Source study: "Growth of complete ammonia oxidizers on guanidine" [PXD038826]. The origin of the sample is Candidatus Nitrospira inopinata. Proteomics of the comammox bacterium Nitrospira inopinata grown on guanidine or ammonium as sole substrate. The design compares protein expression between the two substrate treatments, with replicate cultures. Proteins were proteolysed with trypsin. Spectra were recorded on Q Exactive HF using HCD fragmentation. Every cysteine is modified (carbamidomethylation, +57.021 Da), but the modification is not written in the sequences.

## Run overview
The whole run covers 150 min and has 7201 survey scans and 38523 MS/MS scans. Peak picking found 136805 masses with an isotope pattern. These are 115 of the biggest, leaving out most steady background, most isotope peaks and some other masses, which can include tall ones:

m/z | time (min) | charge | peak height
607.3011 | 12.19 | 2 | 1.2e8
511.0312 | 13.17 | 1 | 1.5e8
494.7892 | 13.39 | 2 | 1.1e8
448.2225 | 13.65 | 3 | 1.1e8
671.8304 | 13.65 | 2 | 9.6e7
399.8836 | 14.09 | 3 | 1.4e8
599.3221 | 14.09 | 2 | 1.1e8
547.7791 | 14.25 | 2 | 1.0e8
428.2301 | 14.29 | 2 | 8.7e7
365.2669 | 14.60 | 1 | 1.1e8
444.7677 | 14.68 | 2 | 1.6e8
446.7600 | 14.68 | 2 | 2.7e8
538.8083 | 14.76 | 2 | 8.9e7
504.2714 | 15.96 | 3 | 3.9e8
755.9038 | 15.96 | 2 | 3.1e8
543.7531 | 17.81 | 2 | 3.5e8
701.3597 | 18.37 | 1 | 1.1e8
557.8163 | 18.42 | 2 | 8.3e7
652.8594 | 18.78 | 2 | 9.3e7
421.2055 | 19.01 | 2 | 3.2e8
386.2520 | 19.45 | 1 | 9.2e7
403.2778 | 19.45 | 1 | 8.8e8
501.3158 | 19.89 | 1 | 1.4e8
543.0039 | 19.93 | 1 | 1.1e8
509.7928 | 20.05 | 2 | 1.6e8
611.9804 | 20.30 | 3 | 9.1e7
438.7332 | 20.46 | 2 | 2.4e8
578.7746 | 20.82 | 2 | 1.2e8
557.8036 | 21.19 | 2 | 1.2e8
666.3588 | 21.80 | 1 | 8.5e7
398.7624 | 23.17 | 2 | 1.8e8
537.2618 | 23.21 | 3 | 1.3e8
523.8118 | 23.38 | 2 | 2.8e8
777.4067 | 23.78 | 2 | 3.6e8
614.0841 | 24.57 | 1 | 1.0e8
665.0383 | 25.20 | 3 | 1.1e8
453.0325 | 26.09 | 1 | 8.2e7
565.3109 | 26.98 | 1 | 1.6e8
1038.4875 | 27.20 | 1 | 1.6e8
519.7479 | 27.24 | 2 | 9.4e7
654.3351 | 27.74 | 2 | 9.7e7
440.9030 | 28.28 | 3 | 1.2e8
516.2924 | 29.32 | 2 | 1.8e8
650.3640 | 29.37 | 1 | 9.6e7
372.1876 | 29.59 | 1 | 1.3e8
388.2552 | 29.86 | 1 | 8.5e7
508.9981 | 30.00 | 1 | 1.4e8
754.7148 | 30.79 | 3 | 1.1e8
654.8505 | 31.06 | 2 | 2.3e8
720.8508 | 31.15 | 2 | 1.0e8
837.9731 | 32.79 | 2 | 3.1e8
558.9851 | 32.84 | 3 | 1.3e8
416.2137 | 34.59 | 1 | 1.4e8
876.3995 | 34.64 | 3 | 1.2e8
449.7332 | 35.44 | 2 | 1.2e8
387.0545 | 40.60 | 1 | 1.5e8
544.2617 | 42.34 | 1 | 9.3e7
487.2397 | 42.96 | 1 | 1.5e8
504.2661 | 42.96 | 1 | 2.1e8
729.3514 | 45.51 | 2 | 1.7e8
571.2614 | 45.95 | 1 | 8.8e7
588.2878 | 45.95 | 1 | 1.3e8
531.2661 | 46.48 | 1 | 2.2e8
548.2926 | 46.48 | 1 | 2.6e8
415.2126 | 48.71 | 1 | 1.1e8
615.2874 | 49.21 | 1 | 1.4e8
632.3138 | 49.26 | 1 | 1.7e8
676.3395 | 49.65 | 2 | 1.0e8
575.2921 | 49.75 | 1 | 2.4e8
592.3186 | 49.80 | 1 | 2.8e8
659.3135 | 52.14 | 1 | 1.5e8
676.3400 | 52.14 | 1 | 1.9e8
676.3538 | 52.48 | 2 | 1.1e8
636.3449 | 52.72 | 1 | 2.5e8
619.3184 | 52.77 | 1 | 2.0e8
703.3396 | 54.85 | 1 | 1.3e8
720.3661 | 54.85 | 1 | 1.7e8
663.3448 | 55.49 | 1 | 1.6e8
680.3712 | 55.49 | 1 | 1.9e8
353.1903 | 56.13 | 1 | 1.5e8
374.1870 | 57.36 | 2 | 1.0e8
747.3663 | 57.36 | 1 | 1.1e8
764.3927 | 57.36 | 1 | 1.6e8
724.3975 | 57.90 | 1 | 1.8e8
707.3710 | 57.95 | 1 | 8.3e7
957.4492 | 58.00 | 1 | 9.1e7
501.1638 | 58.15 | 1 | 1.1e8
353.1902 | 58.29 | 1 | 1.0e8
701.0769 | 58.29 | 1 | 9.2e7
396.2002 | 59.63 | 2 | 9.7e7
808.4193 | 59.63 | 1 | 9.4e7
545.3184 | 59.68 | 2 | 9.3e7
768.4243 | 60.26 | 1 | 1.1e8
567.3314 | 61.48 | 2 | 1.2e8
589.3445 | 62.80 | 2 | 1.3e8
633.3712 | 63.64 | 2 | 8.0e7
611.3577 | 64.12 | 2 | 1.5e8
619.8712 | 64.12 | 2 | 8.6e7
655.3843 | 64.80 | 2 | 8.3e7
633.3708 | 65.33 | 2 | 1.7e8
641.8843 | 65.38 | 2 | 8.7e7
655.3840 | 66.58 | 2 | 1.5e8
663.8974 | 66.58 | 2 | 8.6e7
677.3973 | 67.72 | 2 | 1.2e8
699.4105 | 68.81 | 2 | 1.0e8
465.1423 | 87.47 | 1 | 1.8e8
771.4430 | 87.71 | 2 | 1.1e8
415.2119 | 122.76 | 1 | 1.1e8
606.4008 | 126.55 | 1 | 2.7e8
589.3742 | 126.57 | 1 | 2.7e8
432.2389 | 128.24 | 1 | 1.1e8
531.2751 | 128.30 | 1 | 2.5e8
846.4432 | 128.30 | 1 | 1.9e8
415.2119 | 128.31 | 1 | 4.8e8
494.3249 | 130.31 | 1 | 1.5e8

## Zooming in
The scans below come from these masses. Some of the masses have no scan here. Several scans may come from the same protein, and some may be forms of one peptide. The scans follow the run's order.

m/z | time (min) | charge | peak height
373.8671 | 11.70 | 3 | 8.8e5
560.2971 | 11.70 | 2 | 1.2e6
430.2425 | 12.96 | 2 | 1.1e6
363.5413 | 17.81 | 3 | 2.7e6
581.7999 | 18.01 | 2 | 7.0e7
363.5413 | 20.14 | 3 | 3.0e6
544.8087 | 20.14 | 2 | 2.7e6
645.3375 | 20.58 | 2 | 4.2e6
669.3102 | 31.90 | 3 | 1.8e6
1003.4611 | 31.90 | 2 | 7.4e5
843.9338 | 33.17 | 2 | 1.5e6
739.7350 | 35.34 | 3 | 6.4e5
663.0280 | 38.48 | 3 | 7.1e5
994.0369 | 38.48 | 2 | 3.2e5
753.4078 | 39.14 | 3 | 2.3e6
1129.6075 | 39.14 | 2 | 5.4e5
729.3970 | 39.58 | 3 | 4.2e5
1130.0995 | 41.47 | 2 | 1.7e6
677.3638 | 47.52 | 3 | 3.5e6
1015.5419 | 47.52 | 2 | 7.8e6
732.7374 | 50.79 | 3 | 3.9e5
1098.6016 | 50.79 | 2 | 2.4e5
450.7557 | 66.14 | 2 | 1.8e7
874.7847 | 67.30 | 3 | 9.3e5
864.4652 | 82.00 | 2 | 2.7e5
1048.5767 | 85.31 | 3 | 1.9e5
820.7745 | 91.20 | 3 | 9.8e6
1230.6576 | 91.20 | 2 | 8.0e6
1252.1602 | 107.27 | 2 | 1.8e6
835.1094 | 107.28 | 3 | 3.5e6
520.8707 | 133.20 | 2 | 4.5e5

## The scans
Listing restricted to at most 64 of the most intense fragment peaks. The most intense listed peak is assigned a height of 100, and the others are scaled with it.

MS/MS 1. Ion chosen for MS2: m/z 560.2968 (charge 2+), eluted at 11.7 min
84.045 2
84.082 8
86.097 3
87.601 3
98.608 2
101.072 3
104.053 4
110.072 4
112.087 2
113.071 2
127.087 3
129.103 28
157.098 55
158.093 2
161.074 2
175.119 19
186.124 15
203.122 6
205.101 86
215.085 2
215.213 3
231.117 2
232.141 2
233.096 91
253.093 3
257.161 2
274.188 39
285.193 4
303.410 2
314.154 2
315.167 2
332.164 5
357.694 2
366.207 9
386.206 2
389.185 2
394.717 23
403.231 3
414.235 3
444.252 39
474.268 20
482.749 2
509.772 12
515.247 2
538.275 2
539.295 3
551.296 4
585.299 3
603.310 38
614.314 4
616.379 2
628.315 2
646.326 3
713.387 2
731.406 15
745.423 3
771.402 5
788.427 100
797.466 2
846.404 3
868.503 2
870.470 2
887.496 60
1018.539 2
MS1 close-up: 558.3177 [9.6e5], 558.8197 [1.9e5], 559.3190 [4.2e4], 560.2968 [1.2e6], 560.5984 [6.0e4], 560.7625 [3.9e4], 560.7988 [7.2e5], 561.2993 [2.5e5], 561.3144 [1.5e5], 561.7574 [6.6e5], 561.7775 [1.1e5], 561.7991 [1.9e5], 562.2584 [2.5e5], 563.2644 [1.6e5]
Fragment annotation: y1 +R (175.119) | y2 +V (274.188) | y3 +E (403.231) | y4 +A (474.268) | y5 +E (603.310) | y6 +K (731.406) | y6^2 (366.207) | y7 +G (788.427) | y7^2 (394.717) | y8 +V (887.496) | y8^2 (444.252) | y9 +M (1018.539) | y9^2 (509.772) | b2 +TM (233.096) | b3 +V (332.164) | b4 +G (389.185) | b6 +KE (646.326) | b8 +AE (846.404) | y1-17 (158.093) | y2-17 (257.161) | y3-17 (386.206) | y5-18 (585.299) | y6-17^2 (357.694) | y7-17 (771.402) | y8-17 (870.470) | b2-18 (215.085) | b3-18 (314.154) | b6-18 (628.315) | a2 (205.101) | precursor-18^2 (551.296) | int. VG-28 (129.103) | int. VG (157.098) | int. GK (186.124) | int. MV-28 (203.122) | int. MV (231.117) | int. VGK (285.193) | int. GKE (315.167) | int. VGKE (414.235) | imm E-18 (84.045) | imm K-17 (84.082) | imm M (104.053) | imm R-17 (112.087)
Sequence: TMVGKEAEVR
ID confidence: high
Next best: none found
Protein: Protease Do (degP, A0A0S4KWP4, Candidatus Nitrospira)

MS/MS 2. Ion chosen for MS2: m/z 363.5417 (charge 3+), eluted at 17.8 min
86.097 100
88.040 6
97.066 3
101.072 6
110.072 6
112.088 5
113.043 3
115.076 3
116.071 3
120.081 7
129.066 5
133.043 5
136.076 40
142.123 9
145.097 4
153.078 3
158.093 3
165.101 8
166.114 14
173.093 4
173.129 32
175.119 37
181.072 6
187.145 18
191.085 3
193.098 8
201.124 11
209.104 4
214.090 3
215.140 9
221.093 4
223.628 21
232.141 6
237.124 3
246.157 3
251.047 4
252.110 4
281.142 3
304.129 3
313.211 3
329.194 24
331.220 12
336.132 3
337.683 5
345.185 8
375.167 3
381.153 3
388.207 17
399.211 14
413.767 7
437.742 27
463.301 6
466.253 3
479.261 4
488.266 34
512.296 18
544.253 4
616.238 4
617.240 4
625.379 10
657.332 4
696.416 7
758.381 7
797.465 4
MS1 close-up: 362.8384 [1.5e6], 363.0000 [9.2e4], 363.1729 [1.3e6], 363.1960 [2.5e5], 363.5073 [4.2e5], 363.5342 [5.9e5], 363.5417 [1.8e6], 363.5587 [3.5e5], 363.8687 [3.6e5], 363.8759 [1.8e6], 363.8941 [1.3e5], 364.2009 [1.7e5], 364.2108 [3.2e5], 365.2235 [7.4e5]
Fragment annotation: y1 +R (175.119) | y2 +R (331.220) | y2^2 (166.114) | y3^2 +D (223.628) | y4^2 +N[Deamidated] (281.142) | y5^2 +L (337.683) | y6^2 +T (388.207) | y7^2 +V (437.742) | y8^2 +T (488.266) | b2 +IT (215.140) | y1-17 (158.093) | y2-18 (313.211) | y4-17 (544.253) | y5-17 (657.332) | y8-18^2 (479.261) | a2 (187.145) | int. TV-28 (173.129) | int. TV (201.124) | imm L/I (86.097) | imm D (88.040) | imm R-17 (112.088)
Sequence: ITVTLN[Deamidated]DRR
ID confidence: high
Next best: none found
Protein: Protease Do (degP, A0A0S4KWP4, Candidatus Nitrospira)

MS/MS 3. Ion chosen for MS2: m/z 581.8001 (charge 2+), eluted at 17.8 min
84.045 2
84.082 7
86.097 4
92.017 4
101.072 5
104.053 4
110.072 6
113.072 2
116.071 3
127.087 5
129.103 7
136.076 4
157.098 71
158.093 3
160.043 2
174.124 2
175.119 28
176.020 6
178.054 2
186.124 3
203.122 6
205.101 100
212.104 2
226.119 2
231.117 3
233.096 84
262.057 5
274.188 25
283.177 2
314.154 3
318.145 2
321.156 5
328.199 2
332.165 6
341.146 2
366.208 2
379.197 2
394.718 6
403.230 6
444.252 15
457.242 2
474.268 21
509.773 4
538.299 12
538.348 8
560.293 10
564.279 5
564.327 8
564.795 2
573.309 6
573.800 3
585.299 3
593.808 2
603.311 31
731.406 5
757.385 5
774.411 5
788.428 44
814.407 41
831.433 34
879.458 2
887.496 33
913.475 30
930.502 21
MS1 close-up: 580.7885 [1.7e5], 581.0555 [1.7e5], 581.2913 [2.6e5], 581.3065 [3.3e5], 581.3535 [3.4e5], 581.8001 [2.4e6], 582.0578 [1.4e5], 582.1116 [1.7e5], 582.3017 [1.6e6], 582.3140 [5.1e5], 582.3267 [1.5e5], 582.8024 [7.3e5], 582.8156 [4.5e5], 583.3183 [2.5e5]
Fragment annotation: -
Sequence: none found

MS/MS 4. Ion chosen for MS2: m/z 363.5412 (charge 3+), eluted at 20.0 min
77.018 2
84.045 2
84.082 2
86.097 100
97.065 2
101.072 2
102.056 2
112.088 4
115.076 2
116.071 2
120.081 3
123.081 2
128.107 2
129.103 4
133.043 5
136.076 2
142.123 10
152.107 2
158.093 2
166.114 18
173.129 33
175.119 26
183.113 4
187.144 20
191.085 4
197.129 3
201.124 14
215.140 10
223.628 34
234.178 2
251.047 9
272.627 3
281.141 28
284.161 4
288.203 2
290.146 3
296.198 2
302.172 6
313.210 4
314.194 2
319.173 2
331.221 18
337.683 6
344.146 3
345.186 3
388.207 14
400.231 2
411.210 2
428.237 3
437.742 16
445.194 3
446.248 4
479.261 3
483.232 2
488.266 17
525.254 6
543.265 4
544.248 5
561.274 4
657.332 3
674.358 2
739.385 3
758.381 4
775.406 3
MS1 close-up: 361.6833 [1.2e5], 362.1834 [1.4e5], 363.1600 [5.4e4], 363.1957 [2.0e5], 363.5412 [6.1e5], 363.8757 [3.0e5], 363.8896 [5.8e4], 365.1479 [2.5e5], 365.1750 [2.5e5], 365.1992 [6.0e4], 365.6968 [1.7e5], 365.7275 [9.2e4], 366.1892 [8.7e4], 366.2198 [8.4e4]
Same precursor as scan 2, but 2 min later. The peaks in common include scan 2's y2, y2^2, y3^2, y4^2, y5^2, y6^2, y7^2 and y8^2.
Fragment annotation: y1 +R (175.119) | y2 +R (331.221) | y2^2 (166.114) | y3 +D (446.248) | y3^2 (223.628) | y4 +N[Deamidated] (561.274) | y4^2 (281.141) | y5 +L (674.358) | y5^2 (337.683) | y6 +T (775.406) | y6^2 (388.207) | y7^2 +V (437.742) | y8^2 +T (488.266) | b2 +IT (215.140) | y1-17 (158.093) | y2-18 (313.210) | y2-17 (314.194) | y3-18 (428.237) | y4-18 (543.265) | y4-17 (544.248) | y4-17^2 (272.627) | y5-17 (657.332) | y8-18^2 (479.261) | b2-18 (197.129) | b3-18 (296.198) | a2 (187.144) | int. TV-28 (173.129) | int. TV-18 (183.113) | int. TV (201.124) | int. TVT-18 (284.161) | int. TVT (302.172) | int. LN[Deamidated]D (344.146) | int. TLN[Deamidated]D (445.194) | imm L/I (86.097) | imm R-17 (112.088)
Sequence: ITVTLN[Deamidated]DRR
ID confidence: high
Next best: none found
Protein: Protease Do (degP, A0A0S4KWP4, Candidatus Nitrospira)

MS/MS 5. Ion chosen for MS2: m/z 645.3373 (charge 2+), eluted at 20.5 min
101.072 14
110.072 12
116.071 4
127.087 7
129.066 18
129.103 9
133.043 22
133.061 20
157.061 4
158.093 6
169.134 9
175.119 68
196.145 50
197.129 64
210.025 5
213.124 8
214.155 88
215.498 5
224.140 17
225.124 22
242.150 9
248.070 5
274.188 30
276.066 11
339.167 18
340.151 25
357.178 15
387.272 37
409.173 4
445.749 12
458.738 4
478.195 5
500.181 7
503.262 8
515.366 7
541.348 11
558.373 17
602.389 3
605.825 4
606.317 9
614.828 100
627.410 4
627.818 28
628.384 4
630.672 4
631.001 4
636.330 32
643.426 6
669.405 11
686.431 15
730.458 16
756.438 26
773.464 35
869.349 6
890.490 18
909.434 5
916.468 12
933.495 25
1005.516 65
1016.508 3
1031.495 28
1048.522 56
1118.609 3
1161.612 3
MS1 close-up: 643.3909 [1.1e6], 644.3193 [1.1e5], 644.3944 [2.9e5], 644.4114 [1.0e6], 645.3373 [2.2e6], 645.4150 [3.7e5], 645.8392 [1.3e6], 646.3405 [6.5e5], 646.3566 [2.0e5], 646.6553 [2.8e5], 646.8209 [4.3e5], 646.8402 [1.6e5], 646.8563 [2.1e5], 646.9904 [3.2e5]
Fragment annotation: y1 +R (175.119) | y2 +V (274.188) | y3 +L (387.272) | y4 +K[Carbamyl] (558.373) | y5 +Q (686.431) | y6 +S (773.464) | y7 +C (933.495) | y8 +D (1048.522) | y9 +I (1161.612) | b2 +QI (242.150) | b3 +D (357.178) | y1-17 (158.093) | y4-17 (541.348) | y5-17 (669.405) | y6-17 (756.438) | y7-17 (916.468) | y7-17^2 (458.738) | y8-17 (1031.495) | b2-18 (224.140) | b2-17 (225.124) | b3-18 (339.167) | b3-17 (340.151) | b4-17 (500.181) | a1 (101.072) | a2 (214.155) | precursor-18^2 (636.330) | int. CS (248.070) | int. DC (276.066) | imm C(cam) (133.043)
Sequence: QIDCSQK[Carbamyl]LVR
ID confidence: fairly high
Next best: none found
Protein: Surface-adhesin protein E-like domain-containing protein (NITINOP_2099, A0A0S4KTG8, Candidatus Nitrospira)

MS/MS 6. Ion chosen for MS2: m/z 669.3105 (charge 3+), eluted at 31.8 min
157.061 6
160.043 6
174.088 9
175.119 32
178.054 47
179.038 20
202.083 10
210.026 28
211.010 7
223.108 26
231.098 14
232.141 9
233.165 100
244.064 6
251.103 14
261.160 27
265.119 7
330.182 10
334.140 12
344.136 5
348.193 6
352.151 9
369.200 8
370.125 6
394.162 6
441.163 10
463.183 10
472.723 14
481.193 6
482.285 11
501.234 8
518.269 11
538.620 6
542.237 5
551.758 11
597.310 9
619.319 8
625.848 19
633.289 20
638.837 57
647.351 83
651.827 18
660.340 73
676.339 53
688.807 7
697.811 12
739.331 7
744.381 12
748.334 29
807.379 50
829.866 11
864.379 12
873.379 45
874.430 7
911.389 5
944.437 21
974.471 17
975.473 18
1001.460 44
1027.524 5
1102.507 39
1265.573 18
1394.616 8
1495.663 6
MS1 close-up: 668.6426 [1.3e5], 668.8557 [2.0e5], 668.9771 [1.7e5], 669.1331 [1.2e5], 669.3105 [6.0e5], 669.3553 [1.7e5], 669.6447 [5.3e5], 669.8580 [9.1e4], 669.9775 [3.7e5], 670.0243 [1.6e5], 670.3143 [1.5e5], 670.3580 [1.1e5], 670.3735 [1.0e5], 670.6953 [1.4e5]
Fragment annotation: y1 +R (175.119) | y5 (518.269) | y6 +T (619.319) | y7 +G (676.339) | y8 +M (807.379) | y9 +H (944.437) | y9^2 (472.723) | y10 +G (1001.460) | y10^2 (501.234) | y11 +T (1102.507) | y11^2 (551.758) | y12 +Y (1265.573) | y12^2 (633.289) | y13 +E (1394.616) | y13^2 (697.811) | y14 +T (1495.663) | y14^2 (748.334) | y15^2 +Y (829.866) | y16^2 +S (873.379) | b2 +FL (261.160) | b3 +S (348.193) | y13-18^2 (688.807) | y14-18^2 (739.331) | b3-18 (330.182) | b16-17^2 (864.379) | a2 (233.165) | int. SY-28 (223.108) | int. TE (231.098) | int. SY (251.103) | int. YT (265.119) | int. SYT-18 (334.140) | int. SYT (352.151) | int. YTE (394.162) | int. SYTE (481.193)
Sequence: FLSYTEYTGHMGTGQASR
ID confidence: high
Next best: none found
Protein: Surface-adhesin protein E-like domain-containing protein (NITINOP_2099, A0A0S4KTG8, Candidatus Nitrospira)

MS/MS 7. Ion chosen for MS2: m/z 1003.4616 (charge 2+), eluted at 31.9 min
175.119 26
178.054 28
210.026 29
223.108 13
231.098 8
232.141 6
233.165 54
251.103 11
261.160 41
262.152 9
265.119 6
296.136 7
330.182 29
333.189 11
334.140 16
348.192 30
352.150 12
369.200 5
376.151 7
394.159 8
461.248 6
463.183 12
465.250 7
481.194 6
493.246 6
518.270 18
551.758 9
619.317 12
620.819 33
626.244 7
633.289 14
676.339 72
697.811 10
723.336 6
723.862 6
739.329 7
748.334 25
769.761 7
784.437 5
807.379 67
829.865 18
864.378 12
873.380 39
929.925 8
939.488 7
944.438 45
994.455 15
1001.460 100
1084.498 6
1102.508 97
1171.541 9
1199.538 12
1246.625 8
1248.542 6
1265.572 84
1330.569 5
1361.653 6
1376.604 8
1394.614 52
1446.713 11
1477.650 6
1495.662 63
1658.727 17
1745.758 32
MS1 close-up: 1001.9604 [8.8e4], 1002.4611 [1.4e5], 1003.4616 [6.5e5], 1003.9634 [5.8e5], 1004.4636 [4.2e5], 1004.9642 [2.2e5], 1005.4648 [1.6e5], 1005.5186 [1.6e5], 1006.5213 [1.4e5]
The same neutral mass as scan 6, in a different charge state and at about the same time. Recurring here: scan 6's y12, y12^2, y13, y13^2, y14, y14^2, y15^2 and y16^2.
Fragment annotation: y1 +R (175.119) | y2 +S (262.152) | y3 +A (333.189) | y4 +Q (461.248) | y5 +G (518.270) | y6 +T (619.317) | y7 +G (676.339) | y8 +M (807.379) | y9 +H (944.438) | y10 +G (1001.460) | y11 +T (1102.508) | y11^2 (551.758) | y12 +Y (1265.572) | y12^2 (633.289) | y13 +E (1394.614) | y13^2 (697.811) | y14 +T (1495.662) | y14^2 (748.334) | y15 +Y (1658.727) | y15^2 (829.865) | y16 +S (1745.758) | y16^2 (873.380) | y17^2 +L (929.925) | b2 +FL (261.160) | b3 +S (348.192) | b10 (1199.538) | b11 +M (1330.569) | y11-18 (1084.498) | y12-17 (1248.542) | y13-18 (1376.604) | y14-18 (1477.650) | y14-18^2 (739.329) | b3-18 (330.182) | b4-18 (493.246) | b6-18 (723.336) | b16-17^2 (864.378) | a2 (233.165) | a10 (1171.541) | precursor-18^2 (994.455) | int. SY-28 (223.108) | int. TE (231.098) | int. SY (251.103) | int. YT (265.119) | int. TGH (296.136) | int. SYT-18 (334.140) | int. SYT (352.150) | int. YTE-18 (376.151) | int. YTE (394.159) | int. SYTE (481.194)
Sequence: FLSYTEYTGHMGTGQASR
ID confidence: high
Next best: none found
Protein: Surface-adhesin protein E-like domain-containing protein (NITINOP_2099, A0A0S4KTG8, Candidatus Nitrospira)

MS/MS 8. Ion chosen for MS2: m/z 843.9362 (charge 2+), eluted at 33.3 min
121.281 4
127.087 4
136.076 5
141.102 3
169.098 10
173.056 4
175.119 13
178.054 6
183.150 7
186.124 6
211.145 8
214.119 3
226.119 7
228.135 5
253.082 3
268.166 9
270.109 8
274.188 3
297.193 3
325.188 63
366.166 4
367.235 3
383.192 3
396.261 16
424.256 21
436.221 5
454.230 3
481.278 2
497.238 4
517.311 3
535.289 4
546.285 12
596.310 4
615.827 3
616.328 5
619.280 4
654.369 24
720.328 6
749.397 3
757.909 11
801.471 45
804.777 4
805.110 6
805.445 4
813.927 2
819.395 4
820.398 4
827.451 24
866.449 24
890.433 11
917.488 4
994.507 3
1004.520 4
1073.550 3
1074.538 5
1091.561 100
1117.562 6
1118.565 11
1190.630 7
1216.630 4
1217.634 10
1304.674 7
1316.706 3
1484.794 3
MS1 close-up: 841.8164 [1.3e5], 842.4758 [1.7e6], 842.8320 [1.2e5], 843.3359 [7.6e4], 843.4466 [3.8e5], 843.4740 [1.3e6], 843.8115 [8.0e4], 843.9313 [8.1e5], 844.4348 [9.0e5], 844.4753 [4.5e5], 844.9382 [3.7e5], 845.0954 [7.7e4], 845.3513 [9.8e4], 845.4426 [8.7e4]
Fragment annotation: y1 +R (175.119) | y7 (619.280) | y8 +T (720.328) | y9 +V (819.395) | y10 +A (890.433) | y12 +N[Deamidated]I (1118.565) | y13 +V (1217.634) | y14 +V (1316.706) | y16 +PA (1484.794) | y9 M+1 (820.398)
Sequence: TTPAVVN[Deamidated]IAVTGGGESGR
ID confidence: very low
Next best: none found
Protein: Protease Do (degP, A0A0S4KWP4, Candidatus Nitrospira), if the peptide is right

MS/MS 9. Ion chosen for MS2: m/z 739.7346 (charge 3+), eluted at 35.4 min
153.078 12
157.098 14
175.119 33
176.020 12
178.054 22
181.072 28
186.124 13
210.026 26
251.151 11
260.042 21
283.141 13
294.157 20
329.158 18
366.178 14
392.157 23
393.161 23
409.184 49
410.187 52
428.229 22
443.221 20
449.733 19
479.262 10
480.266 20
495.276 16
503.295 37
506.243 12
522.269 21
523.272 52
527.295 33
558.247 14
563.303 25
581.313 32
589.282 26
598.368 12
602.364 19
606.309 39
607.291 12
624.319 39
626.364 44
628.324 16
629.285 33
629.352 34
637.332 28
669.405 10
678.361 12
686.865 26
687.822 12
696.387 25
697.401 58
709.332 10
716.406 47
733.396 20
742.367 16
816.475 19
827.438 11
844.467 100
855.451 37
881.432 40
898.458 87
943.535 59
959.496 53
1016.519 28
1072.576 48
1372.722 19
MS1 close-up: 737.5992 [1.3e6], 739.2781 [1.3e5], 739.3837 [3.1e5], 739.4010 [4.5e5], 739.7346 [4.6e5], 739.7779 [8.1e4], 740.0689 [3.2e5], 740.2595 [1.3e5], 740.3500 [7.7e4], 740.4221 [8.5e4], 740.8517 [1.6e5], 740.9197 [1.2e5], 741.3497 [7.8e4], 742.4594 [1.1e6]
Fragment annotation: y1 +R (175.119) | y4 +SQL (503.295) | y5 +V (602.364) | y6 +N (716.406) | y8 +VQ (943.535) | y9 +E (1072.576) | y11^2 +GK (629.352) | b3 +RGD (329.158) | b4 +V (428.229) | b5 +V (527.295) | b6 +V (626.364) | b7 +A (697.401) | b8 +F (844.467) | b9 +N[Deamidated] (959.496) | b10 +G (1016.519) | b12^2 +KE (637.332) | b13 +V (1372.722) | b13^2 (686.865) | b8-17 (827.438) | b12-18^2 (628.324) | a6 (598.368) | a7 (669.405) | a8 (816.475) | precursor-18^3 (733.396) | int. GK (186.124)
Sequence: RGDVVVAFN[Deamidated]GKEVQNVSQLR at M+1
ID confidence: fairly high
Next best: none found
Protein: Protease Do (degP, A0A0S4KWP4, Candidatus Nitrospira)

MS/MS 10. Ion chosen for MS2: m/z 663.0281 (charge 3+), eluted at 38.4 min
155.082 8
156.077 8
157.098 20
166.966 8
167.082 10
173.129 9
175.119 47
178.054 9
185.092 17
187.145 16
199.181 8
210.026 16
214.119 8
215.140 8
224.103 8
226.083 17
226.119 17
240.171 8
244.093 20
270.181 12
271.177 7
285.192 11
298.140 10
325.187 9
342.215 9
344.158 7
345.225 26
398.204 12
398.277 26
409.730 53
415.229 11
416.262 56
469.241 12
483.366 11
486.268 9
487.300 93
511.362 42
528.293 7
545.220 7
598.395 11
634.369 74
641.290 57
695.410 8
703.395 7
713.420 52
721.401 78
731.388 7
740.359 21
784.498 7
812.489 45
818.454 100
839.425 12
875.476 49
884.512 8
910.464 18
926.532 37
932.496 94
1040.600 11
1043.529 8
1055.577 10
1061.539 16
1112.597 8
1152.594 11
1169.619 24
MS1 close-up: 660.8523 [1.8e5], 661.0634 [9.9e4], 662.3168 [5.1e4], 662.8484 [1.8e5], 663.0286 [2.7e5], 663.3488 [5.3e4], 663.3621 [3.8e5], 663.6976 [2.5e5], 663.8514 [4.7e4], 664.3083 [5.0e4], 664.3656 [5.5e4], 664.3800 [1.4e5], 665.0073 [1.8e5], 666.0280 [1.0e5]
Fragment annotation: y1 +R (175.119) | y3 +GI (345.225) | y4 +A (416.262) | y5 +A (487.300) | y6 +F (634.369) | y7 +S (721.401) | y8 +P (818.454) | y8^2 (409.730) | y9 +G (875.476) | y10 +G (932.496) | y11 +E (1061.539) | b3 +KGV (285.192) | b4 +L (398.277) | b5 +I (511.362) | b6 +S (598.395) | b7 +D (713.420) | b8 +V (812.489) | b9 +N (926.532) | b10 +E (1055.577) | b10^2 (528.293) | b11 +G (1112.597) | b12 +G (1169.619) | y2-17 (271.177) | y7-18 (703.395) | y11-18 (1043.529) | b7-18 (695.410) | b12-17 (1152.594) | a5 (483.366) | a8 (784.498) | int. GP (155.082) | int. GV (157.098) | int. PS-18 (167.082) | int. PS (185.092) | int. VN (214.119) | int. NE-18 (226.083) | int. NE (244.093) | int. GVL (270.181)
Sequence: KGVLISDVNEGGPSFAAGIR
ID confidence: high
Next best: none found
Protein: Protease Do (degP, A0A0S4KWP4, Candidatus Nitrospira)

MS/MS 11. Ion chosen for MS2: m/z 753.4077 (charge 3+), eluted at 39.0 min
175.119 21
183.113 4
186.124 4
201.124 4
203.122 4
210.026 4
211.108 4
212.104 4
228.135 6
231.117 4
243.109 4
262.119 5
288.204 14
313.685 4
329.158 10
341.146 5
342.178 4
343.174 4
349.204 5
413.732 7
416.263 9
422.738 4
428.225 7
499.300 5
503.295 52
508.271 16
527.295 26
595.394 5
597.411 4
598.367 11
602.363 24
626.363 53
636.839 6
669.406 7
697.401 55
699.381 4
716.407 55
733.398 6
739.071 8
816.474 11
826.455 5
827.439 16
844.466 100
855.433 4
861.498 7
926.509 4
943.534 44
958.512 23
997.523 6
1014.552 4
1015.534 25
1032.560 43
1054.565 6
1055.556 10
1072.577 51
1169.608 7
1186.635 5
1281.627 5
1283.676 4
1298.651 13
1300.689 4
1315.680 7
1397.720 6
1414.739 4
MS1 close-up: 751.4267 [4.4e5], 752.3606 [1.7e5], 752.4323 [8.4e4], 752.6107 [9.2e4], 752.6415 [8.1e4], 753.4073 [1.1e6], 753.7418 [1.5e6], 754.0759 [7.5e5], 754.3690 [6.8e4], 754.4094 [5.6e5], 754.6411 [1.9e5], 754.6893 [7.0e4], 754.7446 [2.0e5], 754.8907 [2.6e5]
Fragment annotation: y1 +R (175.119) | y2 +L (288.204) | y3 +Q (416.263) | y4 +S (503.295) | y5 +V (602.363) | y6 +N (716.407) | y8 +VQ (943.534) | y9 +E (1072.577) | y11 +GK[Carbamyl] (1300.689) | b3 +RGD (329.158) | b4 +V (428.225) | b5 +V (527.295) | b6 +V (626.363) | b6^2 (313.685) | b7 +A (697.401) | b7^2 (349.204) | b8 +F (844.466) | b8^2 (422.738) | b9 +N (958.512) | b10 +G (1015.534) | b10^2 (508.271) | b11 +K[Carbamyl] (1186.635) | b12 +E (1315.680) | b13 +V (1414.739) | y6-17 (699.381) | y8-17 (926.509) | y9-18 (1054.565) | y9-17 (1055.556) | y11-17 (1283.676) | b8-18 (826.455) | b8-17 (827.439) | b8-18^2 (413.732) | b10-18 (997.523) | b11-17 (1169.608) | b12-17 (1298.651) | b13-17 (1397.720) | a5 (499.300) | a6 (598.367) | a7 (669.406) | a8 (816.474) | int. VQ (228.135) | int. QN (243.109) | int. FN (262.119) | int. VQN (342.178) | int. NGK[Carbamyl] (343.174)
Sequence: RGDVVVAFNGK[Carbamyl]EVQNVSQLR
ID confidence: fairly high
Next best: none found
Protein: Protease Do (degP, A0A0S4KWP4, Candidatus Nitrospira)

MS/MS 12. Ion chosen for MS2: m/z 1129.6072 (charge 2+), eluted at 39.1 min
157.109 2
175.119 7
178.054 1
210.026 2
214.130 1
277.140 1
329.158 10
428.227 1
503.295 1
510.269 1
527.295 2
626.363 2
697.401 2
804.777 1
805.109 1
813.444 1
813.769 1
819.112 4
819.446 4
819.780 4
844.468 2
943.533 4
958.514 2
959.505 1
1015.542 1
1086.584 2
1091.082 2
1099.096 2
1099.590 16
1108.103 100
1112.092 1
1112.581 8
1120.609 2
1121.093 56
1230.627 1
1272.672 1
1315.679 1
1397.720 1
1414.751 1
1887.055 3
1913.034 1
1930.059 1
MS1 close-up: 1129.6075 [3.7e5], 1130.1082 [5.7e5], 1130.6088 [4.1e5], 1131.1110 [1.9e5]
Same neutral mass as scan 11, in a different charge state and at about the same time. Recurring here: scan 11's b8, b9, b10, b12, b13, y1, y4 and y8.
Fragment annotation: y1 +R (175.119) | y4 +SQL (503.295) | y8 (943.533) | y17 (1930.059) | b2 +RG (214.130) | b3 +D (329.158) | b4 +V (428.227) | b5 +V (527.295) | b6 +V (626.363) | b7 +A (697.401) | b8 +F (844.468) | b9 +N (958.514) | b10 +G (1015.542) | b12 +K[Carbamyl]E (1315.679) | b13 +V (1414.751) | y1-18 (157.109) | y17-17 (1913.034) | b5-17 (510.269) | b13-17 (1397.720) | precursor-18^2 (1120.609) | precursor-17^2 (1121.093)
Sequence: RGDVVVAFNGK[Carbamyl]EVQNVSQLR
ID confidence: fairly high
Next best: none found
Protein: Protease Do (degP, A0A0S4KWP4, Candidatus Nitrospira)

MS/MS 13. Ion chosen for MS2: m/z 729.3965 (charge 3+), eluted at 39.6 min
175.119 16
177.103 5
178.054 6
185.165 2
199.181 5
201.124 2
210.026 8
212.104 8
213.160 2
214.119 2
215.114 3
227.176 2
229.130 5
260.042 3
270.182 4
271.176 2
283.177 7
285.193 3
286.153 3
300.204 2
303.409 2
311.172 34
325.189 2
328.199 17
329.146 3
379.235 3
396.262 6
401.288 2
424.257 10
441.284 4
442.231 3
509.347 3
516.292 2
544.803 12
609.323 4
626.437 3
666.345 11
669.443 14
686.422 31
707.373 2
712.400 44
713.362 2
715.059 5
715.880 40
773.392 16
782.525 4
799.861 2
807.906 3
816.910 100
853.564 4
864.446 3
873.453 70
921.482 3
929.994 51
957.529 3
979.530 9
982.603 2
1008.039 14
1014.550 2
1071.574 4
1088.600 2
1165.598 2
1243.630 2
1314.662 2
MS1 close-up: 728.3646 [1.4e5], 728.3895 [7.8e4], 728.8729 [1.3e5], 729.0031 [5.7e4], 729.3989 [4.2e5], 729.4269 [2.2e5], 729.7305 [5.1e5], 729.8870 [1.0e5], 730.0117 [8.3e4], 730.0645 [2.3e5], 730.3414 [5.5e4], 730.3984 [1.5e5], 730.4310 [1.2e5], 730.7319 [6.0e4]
Fragment annotation: y1 +R (175.119) | y10^2 (516.292) | y11 +G (1088.600) | y11^2 (544.803) | y12^2 +E (609.323) | y13^2 +N (666.345) | y14^2 +V (715.880) | y15^2 +D (773.392) | y16^2 +S (816.910) | y17^2 +I (873.453) | y18^2 +L (929.994) | y19^2 +V (979.530) | y20^2 +G (1008.039) | b2 +K[Carbamyl]G (229.130) | b3 +V (328.199) | b4 +L (441.284) | b16^2 (807.906) | y9-17 (957.529) | y10-17 (1014.550) | y11-17 (1071.574) | y13-17 (1314.662) | y14-17^2 (707.373) | y17-18^2 (864.446) | y18-17^2 (921.482) | b2-17 (212.104) | b3-17 (311.172) | b4-17 (424.257) | a3 (300.204) | int. VL-28 (185.165) | int. LI-28 (199.181) | int. IS (201.124) | int. VL (213.160) | int. VN (214.119) | int. LI (227.176) | int. GVL (270.182) | int. DVN (329.146)
Sequence: K[Carbamyl]GVLISDVNEGGPSFAAGIRR
ID confidence: fairly high
Next best: none found
Protein: Protease Do (degP, A0A0S4KWP4, Candidatus Nitrospira)

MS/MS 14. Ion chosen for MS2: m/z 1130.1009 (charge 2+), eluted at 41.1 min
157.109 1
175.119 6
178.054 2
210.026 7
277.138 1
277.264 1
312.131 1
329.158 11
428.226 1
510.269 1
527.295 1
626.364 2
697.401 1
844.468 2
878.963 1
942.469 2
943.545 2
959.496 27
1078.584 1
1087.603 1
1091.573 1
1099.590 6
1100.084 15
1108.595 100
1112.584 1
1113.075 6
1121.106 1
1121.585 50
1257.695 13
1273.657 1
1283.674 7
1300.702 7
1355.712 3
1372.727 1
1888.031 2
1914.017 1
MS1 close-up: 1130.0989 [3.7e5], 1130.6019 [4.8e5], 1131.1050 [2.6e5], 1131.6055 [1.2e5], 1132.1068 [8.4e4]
Fragment annotation: y1 +R (175.119) | b3 +RGD (329.158) | b4 +V (428.226) | b5 +V (527.295) | b6 +V (626.364) | b7 +A (697.401) | b8 +F (844.468) | y1-18 (157.109) | y11-18 (1283.674) | y17-17 (1914.017) | b3-17 (312.131) | b5-17 (510.269) | precursor-17^2 (1121.585)
Sequence: RGDVVVAFNGKE[Carboxy]VQNVSQLR
ID confidence: very low
Next best: none found
Protein: Protease Do (degP, A0A0S4KWP4, Candidatus Nitrospira), if the peptide is right

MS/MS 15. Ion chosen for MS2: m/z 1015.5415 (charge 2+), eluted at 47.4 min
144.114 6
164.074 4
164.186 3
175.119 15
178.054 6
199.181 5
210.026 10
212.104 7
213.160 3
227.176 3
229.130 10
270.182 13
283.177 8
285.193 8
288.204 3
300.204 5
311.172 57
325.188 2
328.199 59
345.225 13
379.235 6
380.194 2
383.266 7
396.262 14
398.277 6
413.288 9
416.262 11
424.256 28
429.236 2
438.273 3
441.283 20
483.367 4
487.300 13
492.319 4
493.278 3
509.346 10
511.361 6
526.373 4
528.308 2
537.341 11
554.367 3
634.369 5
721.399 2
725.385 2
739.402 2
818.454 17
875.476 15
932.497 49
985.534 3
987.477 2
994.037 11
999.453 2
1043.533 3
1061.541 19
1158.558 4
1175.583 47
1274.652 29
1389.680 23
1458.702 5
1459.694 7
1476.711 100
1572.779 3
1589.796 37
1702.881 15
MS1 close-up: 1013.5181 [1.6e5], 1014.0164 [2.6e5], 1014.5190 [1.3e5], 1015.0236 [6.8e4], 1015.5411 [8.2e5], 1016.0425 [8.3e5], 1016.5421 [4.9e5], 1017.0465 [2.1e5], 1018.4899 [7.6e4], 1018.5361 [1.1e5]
Relative to scan 10, the neutral mass is about 43.01 Da heavier. Shared peaks include that scan's y4, y5, y6, y7, y8, y9, y10 and y11. Shifted by that mass: scan 10's b3 to 328.199, b4 to 441.283, b5 to 554.367.
Fragment annotation: y1 +R (175.119) | y2 +I (288.204) | y3 +G (345.225) | y4 +A (416.262) | y5 +A (487.300) | y6 +F (634.369) | y7 +S (721.399) | y8 +P (818.454) | y9 +G (875.476) | y10 +G (932.497) | y11 +E (1061.541) | y12 +N (1175.583) | y13 +V (1274.652) | y14 +D (1389.680) | y15 +S (1476.711) | y16 +I (1589.796) | y17 +L (1702.881) | b2 +K[Carbamyl]G (229.130) | b3 +V (328.199) | b4 +L (441.283) | b5 +I (554.367) | y11-18 (1043.533) | y12-17 (1158.558) | y15-18 (1458.702) | y15-17 (1459.694) | y16-17 (1572.779) | b2-17 (212.104) | b3-17 (311.172) | b4-17 (424.256) | b5-17 (537.341) | b7-17 (739.402) | a1 (144.114) | a3 (300.204) | a4 (413.288) | a5 (526.373) | int. LI-28 (199.181) | int. VL (213.160) | int. LI (227.176) | int. GVL (270.182) | int. GVLI (383.266) | int. LISD (429.236)
Sequence: K[Carbamyl]GVLISDVNEGGPSFAAGIR
ID confidence: fairly high
Next best: none found
Protein: Protease Do (degP, A0A0S4KWP4, Candidatus Nitrospira)

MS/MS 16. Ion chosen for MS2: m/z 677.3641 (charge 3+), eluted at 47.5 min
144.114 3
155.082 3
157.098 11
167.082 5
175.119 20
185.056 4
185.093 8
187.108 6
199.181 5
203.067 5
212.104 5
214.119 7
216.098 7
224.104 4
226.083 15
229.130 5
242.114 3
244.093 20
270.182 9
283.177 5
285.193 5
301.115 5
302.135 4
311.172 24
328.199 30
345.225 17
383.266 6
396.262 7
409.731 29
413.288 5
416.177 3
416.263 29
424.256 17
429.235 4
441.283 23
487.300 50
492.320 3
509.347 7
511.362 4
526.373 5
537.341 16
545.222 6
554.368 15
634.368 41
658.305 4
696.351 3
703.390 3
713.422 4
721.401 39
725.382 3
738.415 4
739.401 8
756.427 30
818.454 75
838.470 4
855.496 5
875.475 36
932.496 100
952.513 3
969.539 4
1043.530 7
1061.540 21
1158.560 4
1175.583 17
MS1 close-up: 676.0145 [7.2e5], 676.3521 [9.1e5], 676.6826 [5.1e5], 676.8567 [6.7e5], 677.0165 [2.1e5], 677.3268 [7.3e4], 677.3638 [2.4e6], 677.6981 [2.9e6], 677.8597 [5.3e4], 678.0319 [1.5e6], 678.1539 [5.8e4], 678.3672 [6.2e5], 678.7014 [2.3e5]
Same neutral mass as scan 15, at another charge and at about the same time. A modification may sit on another residue here, which would move the fragments between the two sites. Recurring here: that scan's y5, y6, y7, y8, y9, y10, y11 and y12.
Fragment annotation: y1 +R (175.119) | y3 +GI (345.225) | y4 +A (416.263) | y5 +A (487.300) | y6 +F (634.368) | y7 +S (721.401) | y8 +P (818.454) | y8^2 (409.731) | y9 +G (875.475) | y10 +G (932.496) | y11 +E (1061.540) | y12 +N (1175.583) | b2 +[Carbamyl]-KG (229.130) | b3 +V (328.199) | b4 +L (441.283) | b5 +I (554.368) | b7 +SD (756.427) | b8 +V (855.496) | b9 +N (969.539) | y7-18 (703.390) | y9-18^2 (429.235) | y11-18 (1043.530) | y12-17 (1158.560) | b2-17 (212.104) | b3-17 (311.172) | b4-17 (424.256) | b5-17 (537.341) | b7-18 (738.415) | b7-17 (739.401) | b8-17 (838.470) | b9-17 (952.513) | a1 (144.114) | a4 (413.288) | a5 (526.373) | int. GP (155.082) | int. GV (157.098) | int. PS-18 (167.082) | int. SD-18 (185.056) | int. PS (185.093) | int. SD (203.067) | int. VN (214.119) | int. NE-28 (216.098) | int. GPS-18 (224.104) | int. NE-18 (226.083) | int. GPS (242.114) | int. NE (244.093) | int. GVL (270.182) | int. NEG (301.115) | int. SDV (302.135) | int. GVLI (383.266) | int. SDVN (416.177)
Sequence: [Carbamyl]-KGVLISDVNEGGPSFAAGIR
ID confidence: fairly high
Next best: none found
Protein: Protease Do (degP, A0A0S4KWP4, Candidatus Nitrospira)

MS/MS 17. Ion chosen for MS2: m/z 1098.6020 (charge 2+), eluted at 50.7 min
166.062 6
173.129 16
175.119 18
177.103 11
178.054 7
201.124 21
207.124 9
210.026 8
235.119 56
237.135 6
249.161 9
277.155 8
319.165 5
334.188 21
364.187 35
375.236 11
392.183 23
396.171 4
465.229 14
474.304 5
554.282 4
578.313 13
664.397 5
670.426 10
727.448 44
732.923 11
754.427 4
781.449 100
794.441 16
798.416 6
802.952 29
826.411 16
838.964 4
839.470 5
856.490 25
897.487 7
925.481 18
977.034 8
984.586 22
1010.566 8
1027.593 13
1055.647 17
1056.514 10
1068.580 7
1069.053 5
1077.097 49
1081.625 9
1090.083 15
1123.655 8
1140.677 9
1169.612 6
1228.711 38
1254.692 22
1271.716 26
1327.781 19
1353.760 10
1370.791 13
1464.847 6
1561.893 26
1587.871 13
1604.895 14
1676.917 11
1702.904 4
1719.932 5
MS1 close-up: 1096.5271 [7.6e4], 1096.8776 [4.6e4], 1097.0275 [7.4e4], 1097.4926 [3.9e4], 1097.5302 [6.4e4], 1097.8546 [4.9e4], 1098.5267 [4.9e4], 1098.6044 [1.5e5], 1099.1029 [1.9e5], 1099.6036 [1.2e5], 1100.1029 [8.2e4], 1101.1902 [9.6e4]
Fragment annotation: y1 +R (175.119) | y3 +TV (375.236) | y4 +V (474.304) | y6 +PV (670.426) | y7 +G (727.448) | y8 +E (856.490) | y9 +K[Carbamyl] (1027.593) | y10 +I (1140.677) | y11 +M (1271.716) | y12 +V (1370.791) | y13^2 +H (754.427) | y14 +P (1604.895) | y14^2 (802.952) | y15 +D (1719.932) | b2 +SI (201.124) | b3 +Y (364.187) | b7 (826.411) | b8 +V (925.481) | b9 +M (1056.514) | b10 +I (1169.612) | y8-17 (839.470) | y9-17 (1010.566) | y10-17 (1123.655) | y11-17 (1254.692) | y12-17 (1353.760) | y14-17 (1587.871) | y14-17^2 (794.441) | y15-17 (1702.904) | a2 (173.129) | a7 (798.416) | a8 (897.487) | precursor-17^2 (1090.083) | int. PH-28 (207.124) | int. PH (235.119) | int. HV (237.135) | int. IY-28 (249.161) | int. IY (277.155) | int. PHV (334.188) | int. YID (392.183) | int. PHVM (465.229) | int. PHVMI (578.313)
Sequence: SIYIDPHVMIK[Carbamyl]EGPVVTVR
ID confidence: fairly high
Next best: none found
Protein: Surface-adhesin protein E-like domain-containing protein (NITINOP_2099, A0A0S4KTG8, Candidatus Nitrospira)

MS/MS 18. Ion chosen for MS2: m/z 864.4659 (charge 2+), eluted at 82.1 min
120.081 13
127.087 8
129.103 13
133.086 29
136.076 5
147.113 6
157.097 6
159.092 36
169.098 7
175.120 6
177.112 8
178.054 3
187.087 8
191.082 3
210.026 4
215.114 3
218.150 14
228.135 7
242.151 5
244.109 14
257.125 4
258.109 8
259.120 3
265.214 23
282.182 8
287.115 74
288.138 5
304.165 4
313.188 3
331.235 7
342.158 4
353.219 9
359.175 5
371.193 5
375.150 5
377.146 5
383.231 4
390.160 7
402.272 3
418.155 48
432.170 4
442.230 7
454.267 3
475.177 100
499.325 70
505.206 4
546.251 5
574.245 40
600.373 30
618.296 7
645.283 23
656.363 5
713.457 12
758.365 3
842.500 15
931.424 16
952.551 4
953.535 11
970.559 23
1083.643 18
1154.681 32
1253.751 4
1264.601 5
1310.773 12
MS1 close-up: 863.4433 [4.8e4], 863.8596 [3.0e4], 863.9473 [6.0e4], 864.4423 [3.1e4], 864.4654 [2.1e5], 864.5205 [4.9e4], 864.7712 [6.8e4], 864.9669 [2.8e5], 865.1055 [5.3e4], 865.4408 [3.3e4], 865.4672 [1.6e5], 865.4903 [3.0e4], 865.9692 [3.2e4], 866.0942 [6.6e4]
Fragment annotation: y1 +K (147.113) | y2 +A (218.150) | y3 +L (331.235) | y4 +A (402.272) | y5 +P (499.325) | y6 +T (600.373) | y7 +I (713.457) | y8 +E (842.500) | y9 +Q (970.559) | y10 +I (1083.643) | y11 +A (1154.681) | y12 +V (1253.751) | y13 +G (1310.773) | b2 +[Carbamyl]-GW (287.115) | b3 +M (418.155) | b4 +G (475.177) | b5 +V (574.245) | b6 +A (645.283) | b7 +I (758.365) | y1-18 (129.103) | y9-18 (952.551) | y9-17 (953.535) | a2 (259.120) | a3 (390.160) | a5 (546.251) | int. GV (157.097) | int. PA (169.098) | int. GVA (228.135) | int. IQ (242.151) | int. QE (258.109) | int. PAL (282.182) | int. MGV (288.138) | int. AIQ (313.188) | int. PALA (353.219) | int. MGVA (359.175) | int. IQE (371.193) | int. WMG (375.150) | int. ITPA (383.231) | int. AIQE (442.230) | imm W (159.092)
Sequence: [Carbamyl]-GWMGVAIQEITPALAK
ID confidence: fairly high
Next best: none found
Protein: Protease Do (degP, A0A0S4KWP4, Candidatus Nitrospira)

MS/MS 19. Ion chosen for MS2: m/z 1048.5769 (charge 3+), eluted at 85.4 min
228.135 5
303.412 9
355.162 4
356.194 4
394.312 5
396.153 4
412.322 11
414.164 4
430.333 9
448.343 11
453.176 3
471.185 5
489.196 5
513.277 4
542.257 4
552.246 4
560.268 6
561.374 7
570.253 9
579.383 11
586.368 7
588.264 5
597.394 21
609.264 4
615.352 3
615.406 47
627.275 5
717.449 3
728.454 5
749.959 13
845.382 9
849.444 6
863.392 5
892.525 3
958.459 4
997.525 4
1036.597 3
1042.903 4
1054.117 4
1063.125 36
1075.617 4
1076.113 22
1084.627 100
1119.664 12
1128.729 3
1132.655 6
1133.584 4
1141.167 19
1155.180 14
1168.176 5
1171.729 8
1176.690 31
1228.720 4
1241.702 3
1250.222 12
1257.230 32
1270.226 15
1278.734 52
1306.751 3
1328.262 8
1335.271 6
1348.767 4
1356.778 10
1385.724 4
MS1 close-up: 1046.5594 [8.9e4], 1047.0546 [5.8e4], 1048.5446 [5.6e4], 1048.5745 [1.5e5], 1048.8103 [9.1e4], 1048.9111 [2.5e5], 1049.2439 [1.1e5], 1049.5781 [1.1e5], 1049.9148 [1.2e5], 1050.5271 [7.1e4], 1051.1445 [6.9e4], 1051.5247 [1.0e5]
Fragment annotation: -
Sequence: unassigned

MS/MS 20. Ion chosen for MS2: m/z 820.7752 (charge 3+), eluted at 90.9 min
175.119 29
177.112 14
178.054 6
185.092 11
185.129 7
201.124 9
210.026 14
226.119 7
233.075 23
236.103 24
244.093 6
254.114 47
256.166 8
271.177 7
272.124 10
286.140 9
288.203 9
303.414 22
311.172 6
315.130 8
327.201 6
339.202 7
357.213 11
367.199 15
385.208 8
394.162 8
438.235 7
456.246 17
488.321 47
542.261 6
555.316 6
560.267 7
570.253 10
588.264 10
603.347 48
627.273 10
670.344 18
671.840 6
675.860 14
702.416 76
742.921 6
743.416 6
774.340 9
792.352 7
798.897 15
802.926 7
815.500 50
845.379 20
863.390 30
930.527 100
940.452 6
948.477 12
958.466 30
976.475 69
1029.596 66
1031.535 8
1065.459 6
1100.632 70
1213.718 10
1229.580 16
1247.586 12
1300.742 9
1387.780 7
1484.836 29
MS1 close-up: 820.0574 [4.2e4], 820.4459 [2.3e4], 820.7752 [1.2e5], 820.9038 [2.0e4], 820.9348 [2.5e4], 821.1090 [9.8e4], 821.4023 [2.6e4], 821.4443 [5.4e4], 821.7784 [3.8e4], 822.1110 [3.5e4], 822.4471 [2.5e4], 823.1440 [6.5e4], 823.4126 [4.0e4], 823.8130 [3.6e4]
Fragment annotation: y1 +R (175.119) | y2 +L (288.203) | y4 +SL (488.321) | y5 +D (603.347) | y6 +V (702.416) | y7 +I (815.500) | y8 +D (930.527) | y9 +V (1029.596) | y10 +A (1100.632) | y11 +I (1213.718) | y12 +S (1300.742) | y13 +S (1387.780) | y14 +P (1484.836) | y14^2 (742.921) | b7 (588.264) | b9 +GF (792.352) | b10 +A (863.390) | b11 +I (976.475) | b14 +PSS (1247.586) | y2-17 (271.177) | b7-18 (570.253) | b8-18 (627.273) | b9-18 (774.340) | b10-18 (845.379) | b11-18 (958.466) | b14-18 (1229.580) | a7 (560.267) | a11 (948.477) | int. PS (185.092) | int. AI (185.129) | int. SI (201.124) | int. PSS-18 (254.114) | int. PSS (272.124) | int. EGV (286.140) | int. IPSS (385.208) | int. PSSIA (456.246) | int. PSSIAV (555.316) | y14^2 M+1 (743.416)
Sequence: TGGSEGVGFAIPSSIAVDIVDSLLR
ID confidence: high
Next best: none found
Protein: Protease Do (degP, A0A0S4KWP4, Candidatus Nitrospira)

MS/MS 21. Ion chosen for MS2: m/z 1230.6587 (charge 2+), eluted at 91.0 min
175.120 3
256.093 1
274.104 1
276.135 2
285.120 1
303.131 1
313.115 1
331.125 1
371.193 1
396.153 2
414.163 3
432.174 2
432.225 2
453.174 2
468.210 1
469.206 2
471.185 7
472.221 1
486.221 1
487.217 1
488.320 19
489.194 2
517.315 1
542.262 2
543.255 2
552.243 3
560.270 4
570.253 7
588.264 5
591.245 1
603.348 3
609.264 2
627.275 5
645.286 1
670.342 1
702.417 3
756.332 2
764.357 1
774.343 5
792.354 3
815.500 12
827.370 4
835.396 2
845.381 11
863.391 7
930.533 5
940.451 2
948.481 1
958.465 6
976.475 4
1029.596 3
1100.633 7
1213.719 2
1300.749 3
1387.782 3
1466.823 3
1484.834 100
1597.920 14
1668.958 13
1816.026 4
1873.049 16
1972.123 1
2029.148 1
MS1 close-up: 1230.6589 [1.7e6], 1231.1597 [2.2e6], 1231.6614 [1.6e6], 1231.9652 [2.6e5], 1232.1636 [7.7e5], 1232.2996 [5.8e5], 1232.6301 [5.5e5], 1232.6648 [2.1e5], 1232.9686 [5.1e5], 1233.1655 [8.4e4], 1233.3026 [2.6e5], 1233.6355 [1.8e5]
Same neutral mass as scan 20, at another charge and at about the same time. Recurring here: scan 20's y7, y8, y9, y10, y11, y12, y13 and y14.
Fragment annotation: y1 +R (175.120) | y4 +SLL (488.320) | y5 +D (603.348) | y6 +V (702.417) | y7 +I (815.500) | y8 +D (930.533) | y9 +V (1029.596) | y10 +A (1100.633) | y11 +I (1213.719) | y12 +S (1300.749) | y13 +S (1387.782) | y14 +P (1484.834) | y15 +I (1597.920) | y16 +A (1668.958) | y17 +F (1816.026) | y18 +G (1873.049) | y19 +V (1972.123) | y20 +G (2029.148) | b4 (303.131) | b5 +E (432.174) | b6 +G (489.194) | b7 +V (588.264) | b8 +G (645.286) | b9 +F (792.354) | b10 +A (863.391) | b11 +I (976.475) | y14-18 (1466.823) | b4-18 (285.120) | b5-18 (414.163) | b6-18 (471.185) | b7-18 (570.253) | b8-18 (627.275) | b9-18 (774.343) | b10-18 (845.381) | b11-18 (958.465) | a7 (560.270) | a9 (764.357) | a10 (835.396) | a11 (948.481) | int. GSE-18 (256.093) | int. GSE (274.104) | int. GFA (276.135) | int. GGSE (331.125)
Sequence: TGGSEGVGFAIPSSIAVDIVDSLLR
ID confidence: high
Next best: none found
Protein: Protease Do (degP, A0A0S4KWP4, Candidatus Nitrospira)

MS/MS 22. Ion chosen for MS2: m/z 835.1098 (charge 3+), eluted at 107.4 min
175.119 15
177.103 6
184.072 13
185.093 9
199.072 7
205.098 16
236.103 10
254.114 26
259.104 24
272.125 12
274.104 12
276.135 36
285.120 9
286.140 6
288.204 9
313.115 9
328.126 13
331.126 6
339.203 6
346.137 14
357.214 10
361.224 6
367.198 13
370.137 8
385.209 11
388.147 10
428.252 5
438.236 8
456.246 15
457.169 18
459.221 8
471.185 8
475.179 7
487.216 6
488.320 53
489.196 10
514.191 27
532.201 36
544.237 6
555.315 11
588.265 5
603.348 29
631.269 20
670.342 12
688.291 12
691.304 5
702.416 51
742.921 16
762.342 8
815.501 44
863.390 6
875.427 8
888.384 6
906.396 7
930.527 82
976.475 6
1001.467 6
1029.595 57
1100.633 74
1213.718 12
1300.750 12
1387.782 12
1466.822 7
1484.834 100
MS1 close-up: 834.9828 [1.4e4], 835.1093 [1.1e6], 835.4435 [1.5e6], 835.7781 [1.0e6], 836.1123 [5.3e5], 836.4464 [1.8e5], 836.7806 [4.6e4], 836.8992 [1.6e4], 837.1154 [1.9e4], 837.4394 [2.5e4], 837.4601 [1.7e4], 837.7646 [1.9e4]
Compared with scan 20, the neutral mass is about 43.00 Da heavier. Recurring here: scan 20's y8, y9, y10, y11, y12, y13, y14 and y14^2. Moved by the same mass: that scan's b7 to 631.269, b10 to 906.396.
Fragment annotation: y1 +R (175.119) | y2 +L (288.204) | y4 +SL (488.320) | y5 +D (603.348) | y6 +V (702.416) | y7 +I (815.501) | y8 +D (930.527) | y9 +V (1029.595) | y10 +A (1100.633) | y11 +I (1213.718) | y12 +S (1300.750) | y13 +S (1387.782) | y14 +P (1484.834) | y14^2 (742.921) | b3 +[Carbamyl]-TGG (259.104) | b4 +S (346.137) | b5 +E (475.179) | b6 +G (532.201) | b7 +V (631.269) | b8 +G (688.291) | b10 +FA (906.396) | y14-18 (1466.822) | b2-18 (184.072) | b4-18 (328.126) | b5-18 (457.169) | b6-18 (514.191) | b10-18 (888.384) | b11-18 (1001.467) | int. GF-28 (177.103) | int. PS (185.093) | int. GF (205.098) | int. PSS-18 (254.114) | int. PSS (272.125) | int. GSE (274.104) | int. GFA (276.135) | int. EGV (286.140) | int. GGSE (331.126) | int. IPSS (385.209) | int. PSSIA (456.246) | int. PSSIAV (555.315)
Sequence: [Carbamyl]-TGGSEGVGFAIPSSIAVDIVDSLLR
ID confidence: fairly high
Next best: none found
Protein: Protease Do (degP, A0A0S4KWP4, Candidatus Nitrospira)

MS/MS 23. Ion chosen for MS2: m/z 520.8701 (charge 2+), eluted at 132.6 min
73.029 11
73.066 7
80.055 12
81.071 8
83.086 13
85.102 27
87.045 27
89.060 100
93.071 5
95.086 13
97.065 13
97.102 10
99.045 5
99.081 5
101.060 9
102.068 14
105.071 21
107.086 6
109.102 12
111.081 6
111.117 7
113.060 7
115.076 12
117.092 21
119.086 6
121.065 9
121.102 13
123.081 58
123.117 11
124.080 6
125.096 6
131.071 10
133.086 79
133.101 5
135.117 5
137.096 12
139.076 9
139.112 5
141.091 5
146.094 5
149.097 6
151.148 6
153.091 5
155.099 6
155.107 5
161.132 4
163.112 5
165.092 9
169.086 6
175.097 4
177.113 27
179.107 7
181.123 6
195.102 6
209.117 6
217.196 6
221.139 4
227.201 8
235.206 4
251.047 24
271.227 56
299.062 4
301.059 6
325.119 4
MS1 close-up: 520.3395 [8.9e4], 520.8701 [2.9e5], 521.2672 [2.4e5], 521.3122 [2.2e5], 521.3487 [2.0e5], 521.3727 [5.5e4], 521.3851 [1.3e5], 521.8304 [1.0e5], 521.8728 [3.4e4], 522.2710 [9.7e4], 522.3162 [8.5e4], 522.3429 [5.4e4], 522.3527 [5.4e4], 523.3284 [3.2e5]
Fragment annotation: -
Sequence: unassigned

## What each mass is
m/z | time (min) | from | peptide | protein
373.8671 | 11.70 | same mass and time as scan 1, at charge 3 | TMVGKEAEVR | degP
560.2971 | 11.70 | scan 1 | TMVGKEAEVR | degP
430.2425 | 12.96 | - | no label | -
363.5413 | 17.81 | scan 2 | ITVTLN[Deamidated]DRR | degP
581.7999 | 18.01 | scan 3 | no label | -
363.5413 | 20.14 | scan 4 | ITVTLN[Deamidated]DRR | degP
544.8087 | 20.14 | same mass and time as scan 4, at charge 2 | ITVTLN[Deamidated]DRR | degP
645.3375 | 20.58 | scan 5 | QIDCSQK[Carbamyl]LVR | Surface-adhesin protein E-like domain-containing protein (A0A0S4KTG8)
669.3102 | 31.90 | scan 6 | FLSYTEYTGHMGTGQASR | Surface-adhesin protein E-like domain-containing protein (A0A0S4KTG8)
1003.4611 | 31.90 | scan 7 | FLSYTEYTGHMGTGQASR | Surface-adhesin protein E-like domain-containing protein (A0A0S4KTG8)
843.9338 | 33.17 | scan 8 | TTPAVVN[Deamidated]IAVTGGGESGR (only a guess) | degP, if the peptide is right
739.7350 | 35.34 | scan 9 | RGDVVVAFN[Deamidated]GKEVQNVSQLR at M+1 | degP
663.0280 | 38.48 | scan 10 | KGVLISDVNEGGPSFAAGIR | degP
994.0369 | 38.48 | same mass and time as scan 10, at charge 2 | KGVLISDVNEGGPSFAAGIR | degP
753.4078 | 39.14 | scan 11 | RGDVVVAFNGK[Carbamyl]EVQNVSQLR | degP
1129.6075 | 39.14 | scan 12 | RGDVVVAFNGK[Carbamyl]EVQNVSQLR | degP
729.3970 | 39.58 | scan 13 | K[Carbamyl]GVLISDVNEGGPSFAAGIRR | degP
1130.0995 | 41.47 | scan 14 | RGDVVVAFNGKE[Carboxy]VQNVSQLR (only a guess) | degP, if the peptide is right
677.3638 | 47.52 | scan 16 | [Carbamyl]-KGVLISDVNEGGPSFAAGIR | degP
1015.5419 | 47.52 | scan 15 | K[Carbamyl]GVLISDVNEGGPSFAAGIR | degP
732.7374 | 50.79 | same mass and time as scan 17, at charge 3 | SIYIDPHVMIK[Carbamyl]EGPVVTVR | Surface-adhesin protein E-like domain-containing protein (A0A0S4KTG8)
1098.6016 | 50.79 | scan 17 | SIYIDPHVMIK[Carbamyl]EGPVVTVR | Surface-adhesin protein E-like domain-containing protein (A0A0S4KTG8)
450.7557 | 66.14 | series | probably an ethoxylated polymer, one of a series 44.026 Da apart in neutral mass | -
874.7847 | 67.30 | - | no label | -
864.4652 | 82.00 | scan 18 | [Carbamyl]-GWMGVAIQEITPALAK | degP
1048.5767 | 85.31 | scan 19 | no label | -
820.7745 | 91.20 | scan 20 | TGGSEGVGFAIPSSIAVDIVDSLLR | degP
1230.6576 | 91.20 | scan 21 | TGGSEGVGFAIPSSIAVDIVDSLLR | degP
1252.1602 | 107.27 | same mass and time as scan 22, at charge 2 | [Carbamyl]-TGGSEGVGFAIPSSIAVDIVDSLLR | degP
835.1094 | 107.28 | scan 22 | [Carbamyl]-TGGSEGVGFAIPSSIAVDIVDSLLR | degP
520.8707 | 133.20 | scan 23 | no label | -

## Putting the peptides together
- Scans 1, 2, 4, 9, 10, 11, 12, 13, 15, 16, 18, 20, 21 and 22: 7 peptides of Protease Do (degP, A0A0S4KWP4, Candidatus Nitrospira). These scans cover residues 142-150, 260-284, 291-306, 315-354 and 360-369 of its 506 residues. Scans 8 and 14 may belong here too.
- Scans 5, 6, 7 and 17: 3 peptides of Surface-adhesin protein E-like domain-containing protein (NITINOP_2099, A0A0S4KTG8, Candidatus Nitrospira). These scans cover residues 45-63 and 95-122 of its 150 residues.